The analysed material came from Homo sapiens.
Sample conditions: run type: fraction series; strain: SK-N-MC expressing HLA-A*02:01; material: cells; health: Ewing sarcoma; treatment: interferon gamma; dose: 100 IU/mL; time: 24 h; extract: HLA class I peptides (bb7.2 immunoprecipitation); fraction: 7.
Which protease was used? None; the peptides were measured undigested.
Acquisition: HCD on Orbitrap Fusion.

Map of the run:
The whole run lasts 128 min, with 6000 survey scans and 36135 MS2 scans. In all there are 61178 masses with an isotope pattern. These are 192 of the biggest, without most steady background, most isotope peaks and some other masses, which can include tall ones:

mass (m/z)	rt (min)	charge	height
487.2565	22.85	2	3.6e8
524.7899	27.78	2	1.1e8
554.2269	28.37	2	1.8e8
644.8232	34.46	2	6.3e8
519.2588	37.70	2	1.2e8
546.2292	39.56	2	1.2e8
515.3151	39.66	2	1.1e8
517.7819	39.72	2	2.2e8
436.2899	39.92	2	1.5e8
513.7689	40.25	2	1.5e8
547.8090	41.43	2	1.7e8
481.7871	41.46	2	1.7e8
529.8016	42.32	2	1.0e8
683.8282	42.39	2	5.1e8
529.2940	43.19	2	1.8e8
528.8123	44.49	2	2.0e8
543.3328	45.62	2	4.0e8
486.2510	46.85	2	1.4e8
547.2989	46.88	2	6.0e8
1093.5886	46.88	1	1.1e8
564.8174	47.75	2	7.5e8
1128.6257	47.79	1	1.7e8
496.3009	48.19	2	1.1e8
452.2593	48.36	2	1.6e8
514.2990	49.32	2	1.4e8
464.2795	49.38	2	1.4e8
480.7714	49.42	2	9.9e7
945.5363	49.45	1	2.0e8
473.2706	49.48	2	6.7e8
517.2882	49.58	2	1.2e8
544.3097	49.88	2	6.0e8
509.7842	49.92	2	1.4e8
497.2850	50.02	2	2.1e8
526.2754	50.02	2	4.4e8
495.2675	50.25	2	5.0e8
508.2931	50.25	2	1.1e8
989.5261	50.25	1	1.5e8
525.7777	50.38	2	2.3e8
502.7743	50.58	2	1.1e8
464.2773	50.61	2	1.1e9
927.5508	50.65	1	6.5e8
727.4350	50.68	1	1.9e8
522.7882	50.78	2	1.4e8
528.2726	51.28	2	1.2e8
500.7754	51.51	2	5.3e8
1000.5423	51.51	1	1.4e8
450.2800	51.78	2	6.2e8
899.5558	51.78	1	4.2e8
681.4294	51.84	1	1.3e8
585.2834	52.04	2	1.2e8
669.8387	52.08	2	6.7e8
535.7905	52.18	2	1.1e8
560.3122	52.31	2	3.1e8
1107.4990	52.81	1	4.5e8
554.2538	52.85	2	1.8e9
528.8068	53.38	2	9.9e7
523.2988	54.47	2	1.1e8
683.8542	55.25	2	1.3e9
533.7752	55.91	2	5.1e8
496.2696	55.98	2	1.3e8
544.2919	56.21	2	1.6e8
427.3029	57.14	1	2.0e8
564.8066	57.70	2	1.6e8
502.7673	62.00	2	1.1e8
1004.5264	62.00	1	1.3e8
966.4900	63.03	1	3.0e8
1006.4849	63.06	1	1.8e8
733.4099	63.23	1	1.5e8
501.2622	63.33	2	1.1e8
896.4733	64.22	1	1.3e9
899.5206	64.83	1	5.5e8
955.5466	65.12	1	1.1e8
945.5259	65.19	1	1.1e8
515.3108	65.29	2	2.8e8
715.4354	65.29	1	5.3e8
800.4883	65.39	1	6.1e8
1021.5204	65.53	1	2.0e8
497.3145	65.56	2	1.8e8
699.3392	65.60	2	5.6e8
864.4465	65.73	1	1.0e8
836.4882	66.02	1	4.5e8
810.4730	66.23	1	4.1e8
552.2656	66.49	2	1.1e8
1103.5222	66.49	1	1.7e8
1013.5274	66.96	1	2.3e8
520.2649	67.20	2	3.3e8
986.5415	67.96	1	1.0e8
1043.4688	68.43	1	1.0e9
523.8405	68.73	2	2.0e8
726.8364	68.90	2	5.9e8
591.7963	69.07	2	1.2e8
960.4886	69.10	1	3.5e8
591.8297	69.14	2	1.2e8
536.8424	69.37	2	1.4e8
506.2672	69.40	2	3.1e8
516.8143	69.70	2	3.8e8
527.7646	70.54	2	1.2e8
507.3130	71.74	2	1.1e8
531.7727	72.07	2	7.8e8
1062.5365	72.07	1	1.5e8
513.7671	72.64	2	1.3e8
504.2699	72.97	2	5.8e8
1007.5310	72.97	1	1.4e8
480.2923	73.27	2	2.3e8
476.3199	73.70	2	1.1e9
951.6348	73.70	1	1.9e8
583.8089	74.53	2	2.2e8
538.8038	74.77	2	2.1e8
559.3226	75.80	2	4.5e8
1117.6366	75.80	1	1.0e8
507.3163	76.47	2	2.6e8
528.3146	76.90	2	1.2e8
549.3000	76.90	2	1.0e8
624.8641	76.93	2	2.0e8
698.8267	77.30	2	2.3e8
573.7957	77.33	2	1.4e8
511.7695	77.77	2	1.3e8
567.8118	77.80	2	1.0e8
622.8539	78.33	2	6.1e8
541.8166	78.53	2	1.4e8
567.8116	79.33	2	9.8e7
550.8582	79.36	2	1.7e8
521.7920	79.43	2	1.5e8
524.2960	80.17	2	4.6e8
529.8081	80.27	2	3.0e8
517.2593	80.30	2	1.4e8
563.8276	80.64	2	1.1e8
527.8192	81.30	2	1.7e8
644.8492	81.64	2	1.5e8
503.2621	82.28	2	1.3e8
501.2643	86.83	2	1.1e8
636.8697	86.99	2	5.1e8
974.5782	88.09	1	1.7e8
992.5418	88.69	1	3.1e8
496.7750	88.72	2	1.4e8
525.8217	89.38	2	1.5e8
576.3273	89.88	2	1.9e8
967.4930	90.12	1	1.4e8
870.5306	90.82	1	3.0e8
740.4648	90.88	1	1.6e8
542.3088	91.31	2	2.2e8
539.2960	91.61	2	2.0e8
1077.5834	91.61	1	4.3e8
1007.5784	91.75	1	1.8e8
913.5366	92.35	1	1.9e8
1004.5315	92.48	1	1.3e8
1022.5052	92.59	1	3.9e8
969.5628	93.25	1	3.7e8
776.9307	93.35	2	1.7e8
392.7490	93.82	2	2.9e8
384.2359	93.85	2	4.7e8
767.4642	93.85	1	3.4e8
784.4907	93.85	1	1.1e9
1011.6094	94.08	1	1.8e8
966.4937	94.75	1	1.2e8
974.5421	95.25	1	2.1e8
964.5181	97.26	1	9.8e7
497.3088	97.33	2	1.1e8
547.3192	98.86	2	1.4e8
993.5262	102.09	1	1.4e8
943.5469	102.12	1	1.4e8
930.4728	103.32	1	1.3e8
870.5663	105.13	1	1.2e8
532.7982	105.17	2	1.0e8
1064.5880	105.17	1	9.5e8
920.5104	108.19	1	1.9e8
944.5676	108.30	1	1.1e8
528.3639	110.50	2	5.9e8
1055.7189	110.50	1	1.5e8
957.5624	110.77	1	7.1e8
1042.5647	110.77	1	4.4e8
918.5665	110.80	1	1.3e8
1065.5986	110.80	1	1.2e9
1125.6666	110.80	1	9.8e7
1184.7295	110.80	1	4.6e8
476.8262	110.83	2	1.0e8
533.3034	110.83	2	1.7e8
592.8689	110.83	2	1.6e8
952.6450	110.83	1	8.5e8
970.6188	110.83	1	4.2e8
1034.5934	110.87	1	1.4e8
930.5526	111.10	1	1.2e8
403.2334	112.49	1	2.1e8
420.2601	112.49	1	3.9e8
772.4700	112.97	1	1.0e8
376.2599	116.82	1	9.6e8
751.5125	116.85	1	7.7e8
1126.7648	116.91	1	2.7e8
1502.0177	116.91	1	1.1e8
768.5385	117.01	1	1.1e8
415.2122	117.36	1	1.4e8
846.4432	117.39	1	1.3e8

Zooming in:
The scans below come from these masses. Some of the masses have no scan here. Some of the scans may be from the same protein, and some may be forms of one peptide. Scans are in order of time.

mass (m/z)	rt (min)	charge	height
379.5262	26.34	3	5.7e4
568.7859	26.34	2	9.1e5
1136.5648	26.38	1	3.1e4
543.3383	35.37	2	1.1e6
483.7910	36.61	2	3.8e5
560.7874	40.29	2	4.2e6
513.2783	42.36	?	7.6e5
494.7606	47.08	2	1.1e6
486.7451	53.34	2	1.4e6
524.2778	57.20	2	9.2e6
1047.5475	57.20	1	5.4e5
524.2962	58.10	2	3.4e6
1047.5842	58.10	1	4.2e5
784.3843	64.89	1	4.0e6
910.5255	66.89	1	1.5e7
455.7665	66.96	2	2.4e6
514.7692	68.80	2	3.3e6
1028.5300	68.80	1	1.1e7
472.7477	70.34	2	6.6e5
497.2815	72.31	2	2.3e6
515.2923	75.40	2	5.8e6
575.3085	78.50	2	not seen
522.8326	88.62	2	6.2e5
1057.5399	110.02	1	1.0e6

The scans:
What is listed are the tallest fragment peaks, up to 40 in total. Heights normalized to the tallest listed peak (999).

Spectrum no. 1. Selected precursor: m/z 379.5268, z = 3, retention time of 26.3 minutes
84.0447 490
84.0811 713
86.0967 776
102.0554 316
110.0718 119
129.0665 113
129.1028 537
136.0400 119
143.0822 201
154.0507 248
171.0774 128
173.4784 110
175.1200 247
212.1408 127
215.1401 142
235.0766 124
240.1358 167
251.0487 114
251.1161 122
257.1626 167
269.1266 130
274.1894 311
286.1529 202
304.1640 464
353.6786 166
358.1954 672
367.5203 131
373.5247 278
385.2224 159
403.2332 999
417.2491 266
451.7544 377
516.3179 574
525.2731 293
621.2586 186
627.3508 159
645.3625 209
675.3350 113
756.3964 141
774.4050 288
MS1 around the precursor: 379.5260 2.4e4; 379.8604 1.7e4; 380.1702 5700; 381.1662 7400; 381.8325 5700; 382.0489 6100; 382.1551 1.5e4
Ions assigned:
- y2, 274.1894
- y3, 403.2332
- y4, 516.3179
- y5, 645.3625
- y6, 774.4050
- y7++, 451.7544
- y8++, 525.2731
- b2, 235.0766
- b5, 621.2586
- y2-NH3, 257.1626
- y3-H2O, 385.2224
- y5-H2O, 627.3508
- y6-H2O, 756.3964
- b2-CH4SO, 171.0774
- precursor-CH4SO+++, 358.1954
- precursor-H2O+++, 373.5247
- internal ER, 286.1529
- Imm-E-H2O, 84.0447
- Imm-K-NH3, 84.0811
- Imm-L/I, 86.0967
- Imm-E, 102.0554
Ranked matches:
1) SM[+15.9949]KEELERV - 99%
From: Golgin subfamily B member 1 (GOLGB1, Q14789)

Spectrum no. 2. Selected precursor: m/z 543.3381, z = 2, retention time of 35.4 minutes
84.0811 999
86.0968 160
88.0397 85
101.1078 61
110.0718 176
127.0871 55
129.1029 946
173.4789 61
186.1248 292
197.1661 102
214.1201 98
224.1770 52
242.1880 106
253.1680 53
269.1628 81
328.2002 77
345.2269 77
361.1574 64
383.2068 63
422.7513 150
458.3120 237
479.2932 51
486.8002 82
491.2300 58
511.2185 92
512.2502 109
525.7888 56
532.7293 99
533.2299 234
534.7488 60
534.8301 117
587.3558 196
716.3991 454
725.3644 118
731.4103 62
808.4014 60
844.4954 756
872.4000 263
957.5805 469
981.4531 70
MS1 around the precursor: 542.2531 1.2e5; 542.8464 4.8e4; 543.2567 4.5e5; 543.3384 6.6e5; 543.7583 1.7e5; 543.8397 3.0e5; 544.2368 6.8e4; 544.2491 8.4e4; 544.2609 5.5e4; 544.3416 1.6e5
Ions assigned:
- y3, 345.2269
- y4, 458.3120
- y5, 587.3558
- y6, 716.3991
- y7, 844.4954
- y7++, 422.7513
- y8, 957.5805
- y8++, 479.2932
- b2, 242.1880
- y3-NH3, 328.2002
- b2-H2O, 224.1770
- a1, 101.1078
- precursor-NH3++, 534.8301
- Imm-K-NH3, 84.0811
- Imm-L/I, 86.0968
Ranked matches:
1) KLKEEIRGL - 99%
From: Golgin subfamily B member 1 (GOLGB1, Q14789)

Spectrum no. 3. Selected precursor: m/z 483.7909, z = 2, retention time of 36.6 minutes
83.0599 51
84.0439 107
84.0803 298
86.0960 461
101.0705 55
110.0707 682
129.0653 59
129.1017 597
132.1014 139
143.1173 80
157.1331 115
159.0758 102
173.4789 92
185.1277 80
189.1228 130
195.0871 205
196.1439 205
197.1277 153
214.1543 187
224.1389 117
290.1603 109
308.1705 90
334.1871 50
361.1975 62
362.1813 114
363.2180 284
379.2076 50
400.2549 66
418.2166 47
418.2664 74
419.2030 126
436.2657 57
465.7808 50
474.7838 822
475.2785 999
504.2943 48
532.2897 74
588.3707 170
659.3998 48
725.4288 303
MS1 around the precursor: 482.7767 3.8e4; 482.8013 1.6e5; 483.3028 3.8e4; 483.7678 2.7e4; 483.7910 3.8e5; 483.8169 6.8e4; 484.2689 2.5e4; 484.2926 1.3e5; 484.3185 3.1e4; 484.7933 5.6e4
Ions assigned:
- y1, 132.1014
- y2, 189.1228
- y4, 418.2664
- y6, 588.3707
- y7, 725.4288
- y7++, 363.2180
- b3, 379.2076
- y4-H2O, 400.2549
- b2-H2O, 224.1389
- b3-H2O, 361.1975
- b3-NH3, 362.1813
- b4-H2O, 418.2166
- b4-NH3, 419.2030
- b5-NH3, 532.2897
- b6-H2O, 659.3998
- a1, 101.0705
- a2, 214.1543
- precursor-H2O++, 474.7838
- precursor-NH3++, 475.2785
- internal TG, 159.0758
- internal HG, 195.0871
- internal LHG, 308.1705
- internal HGLK, 436.2657
- Imm-Q-NH3, 84.0439
- Imm-K-NH3, 84.0803
- Imm-L/I, 86.0960
- Imm-H, 110.0707
Ranked matches:
1) QLHGLKTGL - 99%
From: Ribosomal biogenesis protein LAS1L (LAS1L, Q9Y4W2)

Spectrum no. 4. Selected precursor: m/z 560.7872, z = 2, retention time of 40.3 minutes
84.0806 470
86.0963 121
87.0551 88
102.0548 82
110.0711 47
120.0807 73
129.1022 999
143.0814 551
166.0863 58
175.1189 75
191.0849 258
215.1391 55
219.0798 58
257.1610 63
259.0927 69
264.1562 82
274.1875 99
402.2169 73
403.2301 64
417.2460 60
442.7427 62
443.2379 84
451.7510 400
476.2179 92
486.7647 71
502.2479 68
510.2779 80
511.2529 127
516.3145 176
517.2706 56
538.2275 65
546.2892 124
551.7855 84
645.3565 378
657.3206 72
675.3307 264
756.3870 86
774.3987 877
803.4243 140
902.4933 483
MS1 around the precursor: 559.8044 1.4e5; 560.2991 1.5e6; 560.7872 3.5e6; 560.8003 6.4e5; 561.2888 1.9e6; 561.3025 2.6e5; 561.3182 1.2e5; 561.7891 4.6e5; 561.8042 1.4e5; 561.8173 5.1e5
Relative to scan 1, this peptide measures about 16.00 Da lighter. The peaks in common include scan 1's y2, y3, y4, y5, y6 and y7++. Shifted by that mass, divided by the ion's charge: scan 1's b2 to 219.0798, y8++ to 517.2706.
Ions assigned:
- y2, 274.1875
- y3, 403.2301
- y4, 516.3145
- y5, 645.3565
- y6, 774.3987
- y7, 902.4933
- y7++, 451.7510
- y8++, 517.2706
- b2, 219.0798
- b4, 476.2179
- b8++, 502.2479
- y2-NH3, 257.1610
- y6-H2O, 756.3870
- y7-H2O++, 442.7427
- y7-NH3++, 443.2379
- a2, 191.0849
- precursor-H2O++, 551.7855
- internal EE, 259.0927
- Imm-K-NH3, 84.0806
- Imm-L/I, 86.0963
- Imm-E, 102.0548
Ranked matches:
1) SMKEELERV - 99%
From: Golgin subfamily B member 1 (GOLGB1, Q14789)

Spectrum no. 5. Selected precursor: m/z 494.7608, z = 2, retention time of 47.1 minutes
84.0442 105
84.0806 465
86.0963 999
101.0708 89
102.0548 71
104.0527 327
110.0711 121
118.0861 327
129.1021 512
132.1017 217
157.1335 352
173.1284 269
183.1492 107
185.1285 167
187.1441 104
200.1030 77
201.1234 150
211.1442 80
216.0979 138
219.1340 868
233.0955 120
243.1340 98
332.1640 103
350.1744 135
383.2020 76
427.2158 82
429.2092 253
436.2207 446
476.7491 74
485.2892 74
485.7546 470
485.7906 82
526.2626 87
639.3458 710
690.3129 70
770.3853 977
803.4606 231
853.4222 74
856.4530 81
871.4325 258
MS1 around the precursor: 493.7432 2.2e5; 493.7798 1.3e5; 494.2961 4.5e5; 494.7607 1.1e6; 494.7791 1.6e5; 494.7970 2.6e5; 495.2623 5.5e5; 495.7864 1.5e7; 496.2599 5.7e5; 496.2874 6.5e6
Ions assigned:
- y1, 118.0861
- y2, 219.1340
- y3, 350.1744
- b4, 429.2092
- b5, 526.2626
- b6, 639.3458
- b7, 770.3853
- b8, 871.4325
- b8++, 436.2207
- y2-H2O, 201.1234
- y3-H2O, 332.1640
- b8-H2O, 853.4222
- b8-H2O++, 427.2158
- precursor-H2O++, 485.7546
- internal PI-CO, 183.1492
- internal PI, 211.1442
- internal MT, 233.0955
- Imm-Q-NH3, 84.0442
- Imm-K-NH3, 84.0806
- Imm-L/I, 86.0963
- Imm-Q, 101.0708
- Imm-M, 104.0527
Ranked matches:
1) KQGDPIMTV - 99%
From: Tectonic-2 (TCTN2, Q96GX1)

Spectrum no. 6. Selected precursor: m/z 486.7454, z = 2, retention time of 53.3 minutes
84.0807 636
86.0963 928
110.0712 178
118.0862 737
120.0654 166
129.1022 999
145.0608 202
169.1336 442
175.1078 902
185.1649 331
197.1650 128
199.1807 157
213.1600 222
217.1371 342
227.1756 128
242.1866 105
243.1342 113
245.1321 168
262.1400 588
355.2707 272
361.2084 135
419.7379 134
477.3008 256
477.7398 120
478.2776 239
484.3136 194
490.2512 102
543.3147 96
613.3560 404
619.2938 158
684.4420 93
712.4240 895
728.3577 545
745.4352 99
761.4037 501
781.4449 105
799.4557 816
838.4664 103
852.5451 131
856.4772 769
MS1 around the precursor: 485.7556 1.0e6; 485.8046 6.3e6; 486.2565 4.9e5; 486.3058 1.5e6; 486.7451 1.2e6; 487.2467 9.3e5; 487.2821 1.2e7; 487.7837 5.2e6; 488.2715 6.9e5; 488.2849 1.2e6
Ions assigned:
- y1, 118.0862
- y7, 728.3577
- b2, 245.1321
- a2, 217.1371
- precursor-H2O++, 477.7398
- Imm-L/I, 86.0963
- Imm-H, 110.0712
Ranked matches:
1) LMSDLSHAV - 80%
From: Folliculin-interacting protein 1 (FNIP1, Q8TF40), if the peptide is right

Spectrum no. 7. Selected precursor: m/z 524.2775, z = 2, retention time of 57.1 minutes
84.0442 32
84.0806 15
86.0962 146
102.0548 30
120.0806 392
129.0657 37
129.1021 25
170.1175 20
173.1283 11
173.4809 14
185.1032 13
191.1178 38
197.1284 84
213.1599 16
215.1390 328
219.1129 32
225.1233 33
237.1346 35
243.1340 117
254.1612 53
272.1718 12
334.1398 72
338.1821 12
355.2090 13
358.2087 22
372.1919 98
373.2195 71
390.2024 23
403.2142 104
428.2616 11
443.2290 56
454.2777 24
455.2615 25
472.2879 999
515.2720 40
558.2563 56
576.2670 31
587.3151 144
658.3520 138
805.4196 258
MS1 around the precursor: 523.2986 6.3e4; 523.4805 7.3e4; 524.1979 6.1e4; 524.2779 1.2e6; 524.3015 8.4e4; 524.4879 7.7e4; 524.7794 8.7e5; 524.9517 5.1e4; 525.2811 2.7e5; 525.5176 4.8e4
Ions assigned:
- y4, 472.2879
- y5, 587.3151
- y6, 658.3520
- y7, 805.4196
- y7++, 403.2142
- b2, 243.1340
- b3, 390.2024
- b5, 576.2670
- y3-NH3, 358.2087
- y4-H2O, 454.2777
- y4-NH3, 455.2615
- b2-H2O, 225.1233
- b3-H2O, 372.1919
- b4-H2O, 443.2290
- b5-H2O, 558.2563
- a1, 102.0548
- a2, 215.1390
- precursor-H2O++, 515.2720
- internal FA-CO, 191.1178
- internal FA, 219.1129
- internal PR, 254.1612
- internal FAD, 334.1398
- internal PRT, 355.2090
- Imm-E-H2O, 84.0442
- Imm-L/I, 86.0962
- Imm-F, 120.0806
Ranked matches:
1) EIFADPRTV - 99%
From: Phosphomannomutase 1 (PMM1, Q92871)

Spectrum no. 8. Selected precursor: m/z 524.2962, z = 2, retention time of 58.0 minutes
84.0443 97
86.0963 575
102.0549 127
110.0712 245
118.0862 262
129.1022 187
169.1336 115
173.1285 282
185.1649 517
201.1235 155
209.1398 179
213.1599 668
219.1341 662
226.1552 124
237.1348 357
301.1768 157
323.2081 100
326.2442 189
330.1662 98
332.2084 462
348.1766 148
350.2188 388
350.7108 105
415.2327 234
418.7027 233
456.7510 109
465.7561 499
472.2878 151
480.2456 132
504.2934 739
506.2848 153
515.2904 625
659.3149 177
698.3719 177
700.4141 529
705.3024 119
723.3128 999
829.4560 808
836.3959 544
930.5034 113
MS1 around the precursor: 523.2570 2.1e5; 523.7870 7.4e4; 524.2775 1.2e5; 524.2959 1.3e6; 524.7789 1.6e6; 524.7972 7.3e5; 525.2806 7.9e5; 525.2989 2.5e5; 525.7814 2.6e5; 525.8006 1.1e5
Ions assigned:
- y1, 118.0862
- y2, 219.1341
- y3, 348.1766
- y7, 698.3719
- b2, 237.1348
- b3, 350.2188
- b5, 504.2934
- b6++, 301.1768
- b7, 700.4141
- b7++, 350.7108
- b8, 829.4560
- b8++, 415.2327
- b9, 930.5034
- b9++, 465.7561
- y2-H2O, 201.1235
- y3-H2O, 330.1662
- b3-H2O, 332.2084
- b9-H2O++, 456.7510
- a2, 209.1398
- precursor-H2O++, 515.2904
- internal VL-CO, 185.1649
- internal VL, 213.1599
- internal PGPVE, 480.2456
- Imm-E-H2O, 84.0443
- Imm-L/I, 86.0963
- Imm-E, 102.0549
- Imm-H, 110.0712
Ranked matches:
1) HVLPGPVETV - 99%
From: Protein arginine N-methyltransferase 6 (PRMT6, Q96LA8)

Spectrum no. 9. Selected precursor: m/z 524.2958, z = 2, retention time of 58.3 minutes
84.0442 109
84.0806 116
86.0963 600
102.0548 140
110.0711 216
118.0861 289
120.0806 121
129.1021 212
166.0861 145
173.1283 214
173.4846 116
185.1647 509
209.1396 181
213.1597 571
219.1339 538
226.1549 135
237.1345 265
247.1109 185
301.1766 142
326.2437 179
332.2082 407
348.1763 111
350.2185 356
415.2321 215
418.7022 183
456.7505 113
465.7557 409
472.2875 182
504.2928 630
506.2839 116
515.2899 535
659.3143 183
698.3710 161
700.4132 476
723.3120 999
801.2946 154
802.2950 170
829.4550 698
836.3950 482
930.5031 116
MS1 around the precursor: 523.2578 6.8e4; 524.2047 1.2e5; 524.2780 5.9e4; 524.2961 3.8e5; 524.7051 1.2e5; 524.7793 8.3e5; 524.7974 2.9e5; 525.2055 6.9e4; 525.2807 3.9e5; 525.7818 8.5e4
The same precursor as scan 8 and at about the same time. Shared peaks include that scan's b8, b8++, b9, b9++, y1, y2, y3 and y7.
Ions assigned:
- y1, 118.0861
- y2, 219.1339
- y3, 348.1763
- y7, 698.3710
- b2, 237.1345
- b3, 350.2185
- b5, 504.2928
- b6++, 301.1766
- b7, 700.4132
- b8, 829.4550
- b8++, 415.2321
- b9, 930.5031
- b9++, 465.7557
- b3-H2O, 332.2082
- b9-H2O++, 456.7505
- a2, 209.1396
- precursor-H2O++, 515.2899
- internal VL-CO, 185.1647
- internal VL, 213.1597
- Imm-E-H2O, 84.0442
- Imm-L/I, 86.0963
- Imm-E, 102.0548
- Imm-H, 110.0711
Ranked matches:
1) HVLPGPVETV - 99%
From: Protein arginine N-methyltransferase 6 (PRMT6, Q96LA8)

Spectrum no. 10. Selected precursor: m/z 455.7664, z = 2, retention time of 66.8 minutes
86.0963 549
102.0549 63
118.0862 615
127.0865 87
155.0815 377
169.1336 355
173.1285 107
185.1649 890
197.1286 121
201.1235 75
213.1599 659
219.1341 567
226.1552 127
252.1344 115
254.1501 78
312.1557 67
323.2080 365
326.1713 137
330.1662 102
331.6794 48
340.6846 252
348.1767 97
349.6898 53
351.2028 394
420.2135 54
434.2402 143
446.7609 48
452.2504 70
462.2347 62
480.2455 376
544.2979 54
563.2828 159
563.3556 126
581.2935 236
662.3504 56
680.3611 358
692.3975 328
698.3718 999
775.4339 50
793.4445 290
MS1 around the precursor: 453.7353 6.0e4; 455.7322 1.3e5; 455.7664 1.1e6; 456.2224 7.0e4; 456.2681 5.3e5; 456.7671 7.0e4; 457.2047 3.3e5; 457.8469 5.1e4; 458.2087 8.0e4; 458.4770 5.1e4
Relative to scan 9, the neutral mass is about 137.06 Da lighter. Shared peaks include scan 9's y1, y2, y3 and y7. Shifted by that mass: that scan's b3 to 213.1599 (b2 here), b7 to 563.3556 (b6 here), b8 to 692.3975 (b7 here), b9 to 793.4445 (b8 here).
Ions assigned:
- y1, 118.0862
- y2, 219.1341
- y3, 348.1767
- y5, 544.2979
- y7, 698.3718
- b2, 213.1599
- b6, 563.3556
- b7, 692.3975
- b8, 793.4445
- y2-H2O, 201.1235
- y3-H2O, 330.1662
- y7-H2O, 680.3611
- b8-H2O, 775.4339
- a2, 185.1649
- precursor-H2O++, 446.7609
- internal PG-CO, 127.0865
- internal PG, 155.0815
- internal PV-CO, 169.1336
- internal PV, 197.1286
- internal PGP, 252.1344
- internal GPV, 254.1501
- internal PVE, 326.1713
- internal PGPV, 351.2028
- internal PGPVE, 480.2455
- internal PGPVET, 581.2935
- Imm-L/I, 86.0963
- Imm-E, 102.0549
Ranked matches:
1) VLPGPVETV - 99%
From: Protein arginine N-methyltransferase 6 (PRMT6, Q96LA8)

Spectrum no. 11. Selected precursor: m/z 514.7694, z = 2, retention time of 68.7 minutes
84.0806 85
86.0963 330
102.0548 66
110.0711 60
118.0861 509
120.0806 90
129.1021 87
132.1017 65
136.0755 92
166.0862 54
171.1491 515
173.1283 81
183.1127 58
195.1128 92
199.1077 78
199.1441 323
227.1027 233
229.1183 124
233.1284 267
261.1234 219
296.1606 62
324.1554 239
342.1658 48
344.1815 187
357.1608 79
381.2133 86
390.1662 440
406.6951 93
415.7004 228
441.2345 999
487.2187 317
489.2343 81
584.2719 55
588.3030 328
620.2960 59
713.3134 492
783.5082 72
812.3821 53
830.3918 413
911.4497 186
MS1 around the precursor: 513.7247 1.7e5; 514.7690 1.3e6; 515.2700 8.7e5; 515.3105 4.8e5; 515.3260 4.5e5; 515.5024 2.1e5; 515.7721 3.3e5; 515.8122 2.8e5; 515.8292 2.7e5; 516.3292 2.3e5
Ions assigned:
- y1, 118.0861
- y3, 344.1815
- y4, 441.2345
- y7, 830.3918
- b2, 199.1441
- b5, 588.3030
- b8, 911.4497
- y2-H2O, 229.1183
- y7-H2O, 812.3821
- a2, 171.1491
- internal PP, 195.1128
- internal EP-CO, 199.1077
- internal EP, 227.1027
- internal PY-CO, 233.1284
- internal PY, 261.1234
- internal EPP, 324.1554
- internal PYE, 390.1662
- internal PYEP, 487.2187
- internal VPYE, 489.2343
- internal PYEPP, 584.2719
- internal PYEPPE, 713.3134
- Imm-E, 102.0548
- Imm-Y, 136.0755
Ranked matches:
1) VVPYEPPEV - 99%
From: Cellular tumor antigen p53 (TP53, P04637)

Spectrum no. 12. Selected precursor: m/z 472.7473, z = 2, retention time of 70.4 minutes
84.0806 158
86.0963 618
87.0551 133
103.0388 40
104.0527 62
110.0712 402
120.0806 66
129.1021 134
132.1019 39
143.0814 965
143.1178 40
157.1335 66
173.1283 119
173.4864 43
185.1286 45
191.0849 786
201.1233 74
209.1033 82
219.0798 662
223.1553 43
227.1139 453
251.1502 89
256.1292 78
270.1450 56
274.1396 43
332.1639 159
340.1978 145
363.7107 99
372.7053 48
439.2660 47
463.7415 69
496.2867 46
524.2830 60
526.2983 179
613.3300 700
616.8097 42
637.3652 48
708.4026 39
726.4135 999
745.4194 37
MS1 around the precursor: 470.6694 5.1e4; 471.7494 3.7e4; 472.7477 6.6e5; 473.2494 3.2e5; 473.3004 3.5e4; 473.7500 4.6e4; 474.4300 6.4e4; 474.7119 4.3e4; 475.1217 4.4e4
Ions assigned:
- y2, 227.1139
- y3, 340.1978
- y4, 439.2660
- y5, 526.2983
- y6, 613.3300
- y7, 726.4135
- y7++, 363.7107
- b2, 219.0798
- b3, 332.1639
- y2-H2O, 209.1033
- y7-H2O, 708.4026
- a2, 191.0849
- precursor-H2O++, 463.7415
- internal LS-CO, 173.1283
- internal LS, 201.1233
- internal LH-CO, 223.1553
- internal LH, 251.1502
- internal SSV-H2O, 256.1292
- internal SSV, 274.1396
- Imm-L/I, 86.0963
- Imm-M, 104.0527
- Imm-H, 110.0712
Ranked matches:
1) SMLSSVLHA - 99%
From: Protein arginine N-methyltransferase 6 (PRMT6, Q96LA8)

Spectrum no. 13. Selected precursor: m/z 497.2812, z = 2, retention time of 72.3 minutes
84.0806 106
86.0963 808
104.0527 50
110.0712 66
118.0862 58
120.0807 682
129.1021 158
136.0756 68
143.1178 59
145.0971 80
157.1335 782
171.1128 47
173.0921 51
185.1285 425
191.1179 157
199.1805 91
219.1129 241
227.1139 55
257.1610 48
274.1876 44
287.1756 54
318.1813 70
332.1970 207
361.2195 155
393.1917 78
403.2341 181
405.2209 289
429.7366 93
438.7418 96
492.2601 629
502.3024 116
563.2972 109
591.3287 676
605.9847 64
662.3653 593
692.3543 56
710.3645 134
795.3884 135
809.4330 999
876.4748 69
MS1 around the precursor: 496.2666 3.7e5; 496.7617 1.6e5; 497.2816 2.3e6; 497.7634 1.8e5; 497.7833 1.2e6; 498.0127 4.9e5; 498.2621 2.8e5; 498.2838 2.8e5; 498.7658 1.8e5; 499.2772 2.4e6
Ions assigned:
- y1, 118.0862
- y2, 274.1876
- y3, 361.2195
- y4, 492.2601
- y5, 591.3287
- y6, 662.3653
- y7, 809.4330
- y7++, 405.2209
- b2, 185.1285
- b3, 332.1970
- b4, 403.2341
- b5, 502.3024
- b8, 876.4748
- b8++, 438.7418
- y2-NH3, 257.1610
- b8-H2O++, 429.7366
- a2, 157.1335
- internal AV-CO, 143.1178
- internal AV, 171.1128
- internal FA-CO, 191.1179
- internal FA, 219.1129
- internal FAV, 318.1813
- Imm-L/I, 86.0963
- Imm-M, 104.0527
- Imm-F, 120.0807
Ranked matches:
1) AIFAVMSRV - 99%
From: Translation initiation factor eIF2B subunit beta (EIF2B2, P49770)

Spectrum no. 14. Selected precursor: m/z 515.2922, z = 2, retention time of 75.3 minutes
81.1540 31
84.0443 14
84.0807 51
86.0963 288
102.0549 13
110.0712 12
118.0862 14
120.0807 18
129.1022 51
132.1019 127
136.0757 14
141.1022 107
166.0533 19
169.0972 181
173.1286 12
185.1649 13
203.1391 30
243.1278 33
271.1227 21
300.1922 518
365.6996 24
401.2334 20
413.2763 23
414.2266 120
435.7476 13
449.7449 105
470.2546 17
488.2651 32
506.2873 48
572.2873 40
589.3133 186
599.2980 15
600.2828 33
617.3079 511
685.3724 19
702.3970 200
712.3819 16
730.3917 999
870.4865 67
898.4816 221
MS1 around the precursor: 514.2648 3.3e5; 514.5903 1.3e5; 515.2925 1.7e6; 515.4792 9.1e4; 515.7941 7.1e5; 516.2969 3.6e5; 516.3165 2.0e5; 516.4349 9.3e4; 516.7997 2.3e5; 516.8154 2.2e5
Ions assigned:
- y1, 132.1019
- y2, 203.1391
- y3, 300.1922
- y4, 413.2763
- b3, 401.2334
- b4, 488.2651
- b5, 617.3079
- b6, 730.3917
- b6++, 365.6996
- b7++, 414.2266
- b8, 898.4816
- b8++, 449.7449
- b2-NH3, 271.1227
- b4-H2O, 470.2546
- b5-H2O, 599.2980
- b5-NH3, 600.2828
- b6-H2O, 712.3819
- a5, 589.3133
- a6, 702.3970
- a8, 870.4865
- precursor-H2O++, 506.2873
- internal PA-CO, 141.1022
- internal PA, 169.0972
- Imm-E-H2O, 84.0443
- Imm-L/I, 86.0963
- Imm-E, 102.0549
Ranked matches:
1) RMLSELPAL - 99%
From: Ribosomal biogenesis protein LAS1L (LAS1L, Q9Y4W2)

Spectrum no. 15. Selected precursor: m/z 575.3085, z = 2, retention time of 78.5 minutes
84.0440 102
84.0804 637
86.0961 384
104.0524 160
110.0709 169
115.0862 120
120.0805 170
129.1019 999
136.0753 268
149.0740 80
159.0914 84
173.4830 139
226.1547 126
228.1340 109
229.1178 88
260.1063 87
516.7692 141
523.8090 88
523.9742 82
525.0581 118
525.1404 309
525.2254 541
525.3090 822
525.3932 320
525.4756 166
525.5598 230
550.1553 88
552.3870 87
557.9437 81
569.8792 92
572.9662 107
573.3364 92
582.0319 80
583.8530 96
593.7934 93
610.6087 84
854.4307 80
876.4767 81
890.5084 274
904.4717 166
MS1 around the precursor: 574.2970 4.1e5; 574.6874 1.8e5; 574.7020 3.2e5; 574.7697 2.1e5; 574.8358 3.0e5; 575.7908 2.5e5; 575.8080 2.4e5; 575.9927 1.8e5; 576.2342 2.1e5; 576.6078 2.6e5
Ions assigned:
- y7, 890.5084
- b2, 260.1063
- b7, 904.4717
- b8++, 516.7692
- y2-H2O, 228.1340
- y2-NH3, 229.1178
- a7, 876.4767
- Imm-Q-NH3, 84.0440
- Imm-L/I, 86.0961
- Imm-M, 104.0524
- Imm-F, 120.0805
Ranked matches:
1) MQLDRFIQV - 90%
From: Peflin (PEF1, Q9UBV8)

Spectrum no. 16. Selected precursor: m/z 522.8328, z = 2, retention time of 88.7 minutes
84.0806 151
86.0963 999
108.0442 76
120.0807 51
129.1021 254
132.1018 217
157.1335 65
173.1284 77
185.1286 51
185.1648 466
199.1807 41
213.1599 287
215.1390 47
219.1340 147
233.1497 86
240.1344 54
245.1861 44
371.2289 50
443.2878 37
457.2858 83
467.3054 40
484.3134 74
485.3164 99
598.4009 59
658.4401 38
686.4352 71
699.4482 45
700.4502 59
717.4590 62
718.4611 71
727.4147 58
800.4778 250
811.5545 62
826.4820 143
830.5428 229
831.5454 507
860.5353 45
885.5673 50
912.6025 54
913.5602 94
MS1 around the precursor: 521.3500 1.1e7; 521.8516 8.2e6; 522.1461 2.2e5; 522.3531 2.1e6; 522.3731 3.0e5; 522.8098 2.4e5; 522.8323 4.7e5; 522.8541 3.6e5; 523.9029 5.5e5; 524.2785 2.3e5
Ions assigned:
- y1, 132.1018
- y2, 245.1861
- y7, 860.5353
- b2, 185.1286
- b6, 686.4352
- b7, 800.4778
- b8, 913.5602
- b8++, 457.2858
- a2, 157.1335
- a6, 658.4401
- a8, 885.5673
- Imm-L/I, 86.0963
- Imm-F, 120.0807
Ranked matches:
1) ALVRFVNLI - 99%
From: Ribosomal biogenesis protein LAS1L (LAS1L, Q9Y4W2)

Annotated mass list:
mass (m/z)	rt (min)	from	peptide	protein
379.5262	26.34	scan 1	SM[+15.9949]KEELERV	GOLGB1
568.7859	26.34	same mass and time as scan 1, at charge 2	SM[+15.9949]KEELERV	GOLGB1
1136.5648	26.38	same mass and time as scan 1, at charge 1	SM[+15.9949]KEELERV	GOLGB1
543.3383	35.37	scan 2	KLKEEIRGL	GOLGB1
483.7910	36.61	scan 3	QLHGLKTGL	LAS1L
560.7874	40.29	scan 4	SMKEELERV	GOLGB1
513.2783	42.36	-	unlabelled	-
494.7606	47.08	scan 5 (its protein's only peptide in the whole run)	KQGDPIMTV	TCTN2 (rests on one peptide)
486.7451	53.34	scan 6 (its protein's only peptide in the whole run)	LMSDLSHAV (uncertain)	FNIP1, if the peptide is right (rests on one peptide)
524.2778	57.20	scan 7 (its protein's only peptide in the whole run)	EIFADPRTV	PMM1 (rests on one peptide)
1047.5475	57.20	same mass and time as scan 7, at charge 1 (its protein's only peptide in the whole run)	EIFADPRTV	PMM1 (rests on one peptide)
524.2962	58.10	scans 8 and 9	HVLPGPVETV	PRMT6
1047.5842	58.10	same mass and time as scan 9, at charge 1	HVLPGPVETV	PRMT6
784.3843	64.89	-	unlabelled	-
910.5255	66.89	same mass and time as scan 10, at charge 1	VLPGPVETV	PRMT6
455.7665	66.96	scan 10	VLPGPVETV	PRMT6
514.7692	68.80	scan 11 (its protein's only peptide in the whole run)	VVPYEPPEV	TP53 (rests on one peptide)
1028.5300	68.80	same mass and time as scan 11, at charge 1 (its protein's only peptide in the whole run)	VVPYEPPEV	TP53 (rests on one peptide)
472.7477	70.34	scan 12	SMLSSVLHA	PRMT6
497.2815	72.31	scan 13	AIFAVMSRV	EIF2B2
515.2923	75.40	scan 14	RMLSELPAL	LAS1L
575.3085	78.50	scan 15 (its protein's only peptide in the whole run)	MQLDRFIQV	PEF1 (rests on one peptide)
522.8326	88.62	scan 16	ALVRFVNLI	LAS1L
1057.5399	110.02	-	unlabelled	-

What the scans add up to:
- Scans 1, 2 and 4: 2 peptides of Golgin subfamily B member 1 (GOLGB1, Q14789). These scans cover residues 1723-1731 and 2507-2515 of its 3259 residues.
- Scans 3, 14 and 16: 3 peptides of Ribosomal biogenesis protein LAS1L (LAS1L, Q9Y4W2). These scans cover residues 118-126, 401-409 and 723-731 of its 734 residues.
- Scans 8, 9, 10 and 12: 3 peptides of Protein arginine N-methyltransferase 6 (PRMT6, Q96LA8). These scans cover residues 134-143 and 165-173 of its 375 residues.